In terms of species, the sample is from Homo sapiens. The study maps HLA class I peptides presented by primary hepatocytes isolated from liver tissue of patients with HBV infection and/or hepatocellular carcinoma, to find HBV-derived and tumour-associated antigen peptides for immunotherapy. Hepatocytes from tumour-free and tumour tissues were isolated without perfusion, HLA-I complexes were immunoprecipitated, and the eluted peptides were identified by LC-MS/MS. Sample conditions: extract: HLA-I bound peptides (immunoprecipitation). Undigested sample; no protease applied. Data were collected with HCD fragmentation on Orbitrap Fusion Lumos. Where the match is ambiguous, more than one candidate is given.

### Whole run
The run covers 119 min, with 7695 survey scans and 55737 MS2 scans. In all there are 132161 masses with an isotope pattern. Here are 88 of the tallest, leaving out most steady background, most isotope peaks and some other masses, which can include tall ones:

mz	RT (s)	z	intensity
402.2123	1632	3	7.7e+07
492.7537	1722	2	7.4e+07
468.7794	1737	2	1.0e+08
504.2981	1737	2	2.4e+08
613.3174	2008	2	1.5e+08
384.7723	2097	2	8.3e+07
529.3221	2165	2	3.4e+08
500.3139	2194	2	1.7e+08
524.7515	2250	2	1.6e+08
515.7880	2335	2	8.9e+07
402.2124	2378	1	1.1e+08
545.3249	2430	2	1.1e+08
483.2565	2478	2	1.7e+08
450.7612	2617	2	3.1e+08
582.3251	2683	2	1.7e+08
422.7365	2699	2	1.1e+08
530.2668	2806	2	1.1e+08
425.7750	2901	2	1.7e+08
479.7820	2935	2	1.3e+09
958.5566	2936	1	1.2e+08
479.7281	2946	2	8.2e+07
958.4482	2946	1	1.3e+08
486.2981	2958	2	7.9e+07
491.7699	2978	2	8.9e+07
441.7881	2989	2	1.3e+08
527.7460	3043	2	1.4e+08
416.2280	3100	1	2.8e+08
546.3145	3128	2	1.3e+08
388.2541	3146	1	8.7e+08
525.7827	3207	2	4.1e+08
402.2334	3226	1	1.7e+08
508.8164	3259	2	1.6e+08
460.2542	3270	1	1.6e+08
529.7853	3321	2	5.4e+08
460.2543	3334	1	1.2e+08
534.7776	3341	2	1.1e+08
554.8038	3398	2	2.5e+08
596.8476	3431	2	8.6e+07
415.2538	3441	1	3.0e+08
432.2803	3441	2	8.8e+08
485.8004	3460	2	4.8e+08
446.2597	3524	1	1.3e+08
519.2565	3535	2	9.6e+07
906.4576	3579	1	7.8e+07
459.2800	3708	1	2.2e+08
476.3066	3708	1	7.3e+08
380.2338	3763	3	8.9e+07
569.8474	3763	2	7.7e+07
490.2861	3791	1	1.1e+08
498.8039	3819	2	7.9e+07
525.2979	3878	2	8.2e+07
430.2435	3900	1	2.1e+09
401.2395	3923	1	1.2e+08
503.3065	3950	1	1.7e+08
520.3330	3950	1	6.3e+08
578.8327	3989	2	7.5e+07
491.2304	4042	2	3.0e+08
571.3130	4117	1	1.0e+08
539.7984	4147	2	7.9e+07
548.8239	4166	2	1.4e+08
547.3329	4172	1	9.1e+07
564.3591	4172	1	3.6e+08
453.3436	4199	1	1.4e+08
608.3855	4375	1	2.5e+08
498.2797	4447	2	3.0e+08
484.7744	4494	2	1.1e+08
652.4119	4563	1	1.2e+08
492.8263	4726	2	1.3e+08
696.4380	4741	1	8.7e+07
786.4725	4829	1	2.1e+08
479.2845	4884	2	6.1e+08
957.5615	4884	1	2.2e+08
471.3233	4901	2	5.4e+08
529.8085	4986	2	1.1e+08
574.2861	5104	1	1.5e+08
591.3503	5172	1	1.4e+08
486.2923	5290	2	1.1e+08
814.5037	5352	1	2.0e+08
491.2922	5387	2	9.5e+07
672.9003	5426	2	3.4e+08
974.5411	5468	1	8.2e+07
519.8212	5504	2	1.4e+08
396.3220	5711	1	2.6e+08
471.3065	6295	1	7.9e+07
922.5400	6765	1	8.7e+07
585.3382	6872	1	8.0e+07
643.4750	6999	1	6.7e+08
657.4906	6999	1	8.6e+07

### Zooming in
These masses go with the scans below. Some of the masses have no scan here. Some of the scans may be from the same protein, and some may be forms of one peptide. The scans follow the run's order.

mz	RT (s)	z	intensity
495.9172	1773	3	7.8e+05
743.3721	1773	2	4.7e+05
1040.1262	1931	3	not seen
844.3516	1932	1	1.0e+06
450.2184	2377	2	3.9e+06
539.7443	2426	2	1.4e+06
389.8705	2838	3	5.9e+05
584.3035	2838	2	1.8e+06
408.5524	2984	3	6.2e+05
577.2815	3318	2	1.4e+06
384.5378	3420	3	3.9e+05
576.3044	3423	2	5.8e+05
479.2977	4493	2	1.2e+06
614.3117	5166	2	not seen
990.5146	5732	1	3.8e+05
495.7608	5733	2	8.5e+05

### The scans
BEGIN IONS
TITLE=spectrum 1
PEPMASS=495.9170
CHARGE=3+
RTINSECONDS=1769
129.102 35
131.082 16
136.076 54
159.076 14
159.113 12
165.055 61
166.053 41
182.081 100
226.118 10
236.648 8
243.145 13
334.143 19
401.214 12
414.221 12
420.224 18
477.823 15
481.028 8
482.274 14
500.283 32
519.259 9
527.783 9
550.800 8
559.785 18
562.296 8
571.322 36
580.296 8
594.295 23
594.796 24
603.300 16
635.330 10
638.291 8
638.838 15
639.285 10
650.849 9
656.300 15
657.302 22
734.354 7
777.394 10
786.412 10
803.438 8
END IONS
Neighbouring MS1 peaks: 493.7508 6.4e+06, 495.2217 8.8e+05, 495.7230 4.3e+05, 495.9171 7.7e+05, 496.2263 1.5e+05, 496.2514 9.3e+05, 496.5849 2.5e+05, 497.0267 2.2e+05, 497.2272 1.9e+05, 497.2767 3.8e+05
Interpretation: GTNKVASQKGM[Oxidation]SVY
Confidence: 0.99
Protein: Calponin-3 (CNN3, Q15417)
Peak assignments:
- y1, 182.08
- b2, 159.08
- b4, 401.21
- b5, 500.28
- b6, 571.32
- b8, 786.41
- b11++, 559.79
- b12++, 603.30
- b5-H2O, 482.27
- b12-H2O++, 594.30
- a2, 131.08
- internal NK, 243.15
- internal M[Oxidation]SV, 334.14
- imm. Y, 136.08
- b12-H2O++ isotope, 594.80

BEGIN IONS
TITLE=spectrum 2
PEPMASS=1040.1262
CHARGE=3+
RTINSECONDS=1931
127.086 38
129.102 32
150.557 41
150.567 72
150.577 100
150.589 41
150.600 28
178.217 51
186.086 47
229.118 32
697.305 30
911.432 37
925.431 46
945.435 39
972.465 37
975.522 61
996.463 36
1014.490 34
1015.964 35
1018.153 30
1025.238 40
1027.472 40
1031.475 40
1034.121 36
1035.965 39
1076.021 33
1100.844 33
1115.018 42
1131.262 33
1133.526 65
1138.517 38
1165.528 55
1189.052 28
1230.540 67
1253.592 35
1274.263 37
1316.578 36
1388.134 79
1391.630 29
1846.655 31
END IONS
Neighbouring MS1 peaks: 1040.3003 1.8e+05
Interpretation: no reliable match

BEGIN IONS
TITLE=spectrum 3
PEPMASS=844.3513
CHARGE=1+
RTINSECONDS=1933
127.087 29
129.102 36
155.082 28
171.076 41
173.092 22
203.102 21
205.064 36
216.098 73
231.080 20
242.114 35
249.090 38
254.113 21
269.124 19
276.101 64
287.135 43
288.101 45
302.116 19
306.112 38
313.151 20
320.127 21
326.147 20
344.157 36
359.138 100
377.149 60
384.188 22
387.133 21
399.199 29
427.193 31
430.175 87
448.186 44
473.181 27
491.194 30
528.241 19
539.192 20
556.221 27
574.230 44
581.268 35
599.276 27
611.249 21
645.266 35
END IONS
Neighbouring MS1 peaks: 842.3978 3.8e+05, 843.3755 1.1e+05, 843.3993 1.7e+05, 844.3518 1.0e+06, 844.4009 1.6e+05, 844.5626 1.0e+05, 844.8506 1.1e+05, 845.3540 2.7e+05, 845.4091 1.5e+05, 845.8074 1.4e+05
Interpretation: SQAGM[Oxidation]TAY
Confidence: 0.99
Protein: Calponin-3 (CNN3, Q15417)
Peak assignments:
- b2, 216.10
- b3, 287.14
- b4, 344.16
- b5, 491.19
- y6-H2O, 611.25
- b4-H2O, 326.15
- b5-CH4SO, 427.19
- b5-H2O, 473.18
- b6-CH4SO, 528.24
- b6-H2O, 574.23
- b7-CH4SO, 599.28
- b7-H2O, 645.27
- internal AGM[Oxidation], 276.10
- internal GM[Oxidation]T-H2O, 288.10
- internal M[Oxidation]TA-H2O, 302.12
- internal GM[Oxidation]T, 306.11
- internal M[Oxidation]TA, 320.13
- internal AGM[Oxidation]T, 377.15

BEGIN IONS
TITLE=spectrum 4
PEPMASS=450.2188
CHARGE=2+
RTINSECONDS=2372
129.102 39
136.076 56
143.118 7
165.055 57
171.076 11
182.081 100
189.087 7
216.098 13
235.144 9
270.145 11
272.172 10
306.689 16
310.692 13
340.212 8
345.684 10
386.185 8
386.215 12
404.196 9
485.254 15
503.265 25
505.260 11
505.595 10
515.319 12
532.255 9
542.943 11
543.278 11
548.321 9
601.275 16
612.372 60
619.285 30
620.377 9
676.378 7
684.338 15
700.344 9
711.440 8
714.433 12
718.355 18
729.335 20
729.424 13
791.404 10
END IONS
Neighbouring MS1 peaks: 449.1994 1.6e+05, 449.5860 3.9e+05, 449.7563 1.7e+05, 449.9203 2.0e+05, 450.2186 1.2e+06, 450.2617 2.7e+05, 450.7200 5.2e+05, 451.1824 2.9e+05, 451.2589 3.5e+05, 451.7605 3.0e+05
Interpretation: SQKGMSVY
Confidence: 0.85
Could also be: KM[Oxidation]QQSVY, probability 0.10
Protein: Calponin-3 (CNN3, Q15417)
Peak assignments for the first candidate:
- y1, 182.08
- y6, 684.34
- b2, 216.10
- b5, 532.26
- b6, 619.29
- b7, 718.36
- b6-H2O, 601.28
- b7-H2O, 700.34
- internal KGMS, 404.20
- imm. Y, 136.08

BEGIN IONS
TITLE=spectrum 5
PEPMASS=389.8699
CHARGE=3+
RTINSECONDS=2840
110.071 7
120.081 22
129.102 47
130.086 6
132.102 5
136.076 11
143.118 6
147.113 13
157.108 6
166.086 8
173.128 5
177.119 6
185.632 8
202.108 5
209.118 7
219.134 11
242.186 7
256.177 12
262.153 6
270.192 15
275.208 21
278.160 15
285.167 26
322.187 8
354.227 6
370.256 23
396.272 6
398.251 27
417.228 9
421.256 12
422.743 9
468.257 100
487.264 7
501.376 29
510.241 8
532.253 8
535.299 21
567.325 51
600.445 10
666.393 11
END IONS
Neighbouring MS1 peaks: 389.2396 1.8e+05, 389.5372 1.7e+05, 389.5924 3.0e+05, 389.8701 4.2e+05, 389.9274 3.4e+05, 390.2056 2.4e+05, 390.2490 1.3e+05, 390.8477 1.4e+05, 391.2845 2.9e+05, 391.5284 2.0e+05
Interpretation: RLM[Oxidation]DTNVRF
Confidence: 0.99
Protein: Rho guanine nucleotide exchange factor 15 (ARHGEF15, O94989)
Peak assignments:
- y1, 166.09
- y2, 322.19
- y3, 421.26
- y4, 535.30
- b2, 270.19
- b3, 417.23
- b3++, 209.12
- b4, 532.25
- imm. F, 120.08
Probably mixed in: RVPDVVLIKK, 3+, precursor 389.59. Ions: y1 147.11, b2 256.18, y2 275.21, b4 468.26, y4 501.38, b5 567.33, y5 600.45, b6 666.39

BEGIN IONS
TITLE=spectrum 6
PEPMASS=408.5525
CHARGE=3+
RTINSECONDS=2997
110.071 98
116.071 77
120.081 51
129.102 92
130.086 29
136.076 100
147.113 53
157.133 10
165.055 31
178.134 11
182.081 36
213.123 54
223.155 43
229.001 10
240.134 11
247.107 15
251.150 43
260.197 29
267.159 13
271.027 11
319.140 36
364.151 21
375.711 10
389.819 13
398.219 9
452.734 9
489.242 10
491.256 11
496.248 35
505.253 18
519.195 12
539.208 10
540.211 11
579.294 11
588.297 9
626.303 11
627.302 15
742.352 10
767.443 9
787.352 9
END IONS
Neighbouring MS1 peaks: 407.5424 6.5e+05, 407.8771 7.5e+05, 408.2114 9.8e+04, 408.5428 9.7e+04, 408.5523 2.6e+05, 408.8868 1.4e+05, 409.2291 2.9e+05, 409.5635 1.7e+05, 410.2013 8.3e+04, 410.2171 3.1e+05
Interpretation: no reliable match

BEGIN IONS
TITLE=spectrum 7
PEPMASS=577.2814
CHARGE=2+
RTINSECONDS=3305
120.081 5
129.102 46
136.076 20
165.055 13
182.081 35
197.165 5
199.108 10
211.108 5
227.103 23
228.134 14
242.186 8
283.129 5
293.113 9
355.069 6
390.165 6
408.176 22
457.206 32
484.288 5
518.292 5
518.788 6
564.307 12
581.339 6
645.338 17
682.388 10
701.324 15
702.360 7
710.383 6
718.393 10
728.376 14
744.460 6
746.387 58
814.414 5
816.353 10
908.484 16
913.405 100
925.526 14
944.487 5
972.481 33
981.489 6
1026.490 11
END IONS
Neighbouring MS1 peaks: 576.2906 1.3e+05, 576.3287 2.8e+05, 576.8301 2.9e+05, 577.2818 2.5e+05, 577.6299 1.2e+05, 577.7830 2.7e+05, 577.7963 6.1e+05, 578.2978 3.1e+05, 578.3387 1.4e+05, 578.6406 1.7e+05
Interpretation: RVM[Oxidation]LETPEY
Confidence: 0.90
Protein: CYFIP-related Rac1 interactor B (CYRIB, Q9NUQ9)
Peak assignments:
- y1, 182.08
- y3, 408.18
- b5, 645.34
- b6, 746.39
- b8, 972.48
- y2-H2O, 293.11
- y3-H2O, 390.17
- b5-CH4SO, 581.34
- b6-CH4SO, 682.39
- b6-H2O, 728.38
- b8-CH4SO, 908.48
- a6, 718.39
- a8, 944.49
- imm. Y, 136.08
Probably mixed in: KLPDFESRY, 2+, precursor 577.80. Ions: b2 242.19, y5 701.32, y6 816.35, y7 913.41, y8 1026.49

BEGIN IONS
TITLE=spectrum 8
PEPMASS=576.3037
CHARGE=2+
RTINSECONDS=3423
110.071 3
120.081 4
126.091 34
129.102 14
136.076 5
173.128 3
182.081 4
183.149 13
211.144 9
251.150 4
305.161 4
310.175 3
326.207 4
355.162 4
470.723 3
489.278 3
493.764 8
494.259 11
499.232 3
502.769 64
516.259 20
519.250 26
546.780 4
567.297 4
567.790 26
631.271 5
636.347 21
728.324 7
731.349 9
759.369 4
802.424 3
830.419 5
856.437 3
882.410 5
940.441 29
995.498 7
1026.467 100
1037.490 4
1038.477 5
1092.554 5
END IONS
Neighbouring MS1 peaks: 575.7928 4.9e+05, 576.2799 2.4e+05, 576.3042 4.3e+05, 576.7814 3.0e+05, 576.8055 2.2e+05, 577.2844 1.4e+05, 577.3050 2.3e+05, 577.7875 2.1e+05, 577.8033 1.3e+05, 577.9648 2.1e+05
Interpretation: RLMDTNVRF
Confidence: 0.99
Protein: Rho guanine nucleotide exchange factor 15 (ARHGEF15, O94989)
Peak assignments:
- y5, 636.35
- y7, 882.41
- y8, 995.50
- b4, 516.26
- b6, 731.35
- b7, 830.42
- b8++, 493.76
- y2-NH3, 305.16
- b4-NH3, 499.23
- a7, 802.42
- parent-H2O++, 567.30
- parent-NH3++, 567.79
- imm. F, 120.08

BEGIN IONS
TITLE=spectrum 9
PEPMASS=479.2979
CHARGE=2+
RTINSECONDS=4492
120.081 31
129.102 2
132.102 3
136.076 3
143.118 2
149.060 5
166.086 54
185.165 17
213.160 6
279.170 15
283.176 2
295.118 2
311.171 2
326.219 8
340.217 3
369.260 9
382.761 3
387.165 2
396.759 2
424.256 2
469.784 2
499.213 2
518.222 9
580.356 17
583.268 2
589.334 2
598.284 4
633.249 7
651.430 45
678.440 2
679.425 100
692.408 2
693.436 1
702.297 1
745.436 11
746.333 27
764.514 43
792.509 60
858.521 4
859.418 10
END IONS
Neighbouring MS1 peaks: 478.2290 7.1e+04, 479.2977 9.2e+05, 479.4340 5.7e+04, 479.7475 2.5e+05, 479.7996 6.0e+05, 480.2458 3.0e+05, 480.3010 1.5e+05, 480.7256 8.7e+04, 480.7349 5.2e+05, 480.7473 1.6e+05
Interpretation: VLRPGGVLF
Confidence: 0.99
Protein: Thiol S-methyltransferase TMT1B (TMT1B, Q6UX53)
Peak assignments:
- y1, 166.09
- y2, 279.17
- y6, 589.33
- y7, 745.44
- y8, 858.52
- b2, 213.16
- b3, 369.26
- b6, 580.36
- b7, 679.43
- b7++, 340.22
- b8, 792.51
- b8++, 396.76
- a2, 185.17
- a7, 651.43
- a8, 764.51
- internal PGGV, 311.17
- internal PGGVL, 424.26
- imm. F, 120.08

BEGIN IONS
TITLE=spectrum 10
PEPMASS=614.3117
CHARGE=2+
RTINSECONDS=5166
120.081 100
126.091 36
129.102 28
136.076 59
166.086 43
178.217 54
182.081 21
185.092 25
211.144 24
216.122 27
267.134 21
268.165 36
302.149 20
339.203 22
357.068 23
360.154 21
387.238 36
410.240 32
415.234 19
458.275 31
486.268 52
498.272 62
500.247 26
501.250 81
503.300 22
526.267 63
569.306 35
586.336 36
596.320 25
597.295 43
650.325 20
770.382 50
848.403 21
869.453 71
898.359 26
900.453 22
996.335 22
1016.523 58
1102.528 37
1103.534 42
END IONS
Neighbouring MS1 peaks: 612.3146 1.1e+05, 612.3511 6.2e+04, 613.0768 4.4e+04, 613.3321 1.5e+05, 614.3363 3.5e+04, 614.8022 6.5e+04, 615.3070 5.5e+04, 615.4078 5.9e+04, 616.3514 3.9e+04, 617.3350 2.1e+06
Interpretation: unknown

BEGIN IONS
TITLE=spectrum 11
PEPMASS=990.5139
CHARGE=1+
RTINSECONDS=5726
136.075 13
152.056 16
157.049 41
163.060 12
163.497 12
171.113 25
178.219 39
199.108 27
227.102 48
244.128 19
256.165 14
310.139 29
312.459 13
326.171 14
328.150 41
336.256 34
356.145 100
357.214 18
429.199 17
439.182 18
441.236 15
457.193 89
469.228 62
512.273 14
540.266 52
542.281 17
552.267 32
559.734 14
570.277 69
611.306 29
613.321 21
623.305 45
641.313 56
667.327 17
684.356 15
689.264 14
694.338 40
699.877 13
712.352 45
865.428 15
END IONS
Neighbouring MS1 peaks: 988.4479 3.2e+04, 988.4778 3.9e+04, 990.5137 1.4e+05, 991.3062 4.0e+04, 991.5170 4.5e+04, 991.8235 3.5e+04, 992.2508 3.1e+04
Interpretation: TPEELAALF
Confidence: 0.99
Protein: RNA-binding protein 14 (RBM14, Q96PK6)
Peak assignments:
- b2, 199.11
- b3, 328.15
- b4, 457.19
- b5, 570.28
- b6, 641.31
- b7, 712.35
- b4-H2O, 439.18
- b5-H2O, 552.27
- b6-H2O, 623.31
- b7-H2O, 694.34
- a2, 171.11
- a4, 429.20
- a5, 542.28
- a6, 613.32
- a7, 684.36
- internal LAA, 256.17
- internal PEE, 356.15
- internal PEEL, 469.23
- internal PEELA, 540.27
- internal PEELAA, 611.31

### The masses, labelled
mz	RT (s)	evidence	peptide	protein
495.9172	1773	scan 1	GTNKVASQKGM[Oxidation]SVY	CNN3
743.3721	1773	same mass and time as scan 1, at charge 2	GTNKVASQKGM[Oxidation]SVY	CNN3
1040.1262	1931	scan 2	unknown	-
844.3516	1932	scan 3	SQAGM[Oxidation]TAY	CNN3
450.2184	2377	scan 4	SQKGMSVY	CNN3
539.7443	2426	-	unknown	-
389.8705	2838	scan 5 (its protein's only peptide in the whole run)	RLM[Oxidation]DTNVRF	ARHGEF15 (rests on one peptide)
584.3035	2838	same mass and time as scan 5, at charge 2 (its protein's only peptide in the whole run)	RLM[Oxidation]DTNVRF	ARHGEF15 (rests on one peptide)
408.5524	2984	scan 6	unknown	-
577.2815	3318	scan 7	RVM[Oxidation]LETPEY	CYRIB
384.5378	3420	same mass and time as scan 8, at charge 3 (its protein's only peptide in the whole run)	RLMDTNVRF	ARHGEF15 (rests on one peptide)
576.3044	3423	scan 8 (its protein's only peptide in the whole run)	RLMDTNVRF	ARHGEF15 (rests on one peptide)
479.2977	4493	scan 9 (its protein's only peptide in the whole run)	VLRPGGVLF	TMT1B (rests on one peptide)
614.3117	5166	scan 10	unknown	-
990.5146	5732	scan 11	TPEELAALF	RBM14
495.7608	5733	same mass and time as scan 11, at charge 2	TPEELAALF	RBM14

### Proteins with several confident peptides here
- Scans 1, 3 and 4: 3 peptides of Calponin-3 (CNN3, Q15417). These scans cover residues 175-182 and 248-261 of its 329 residues.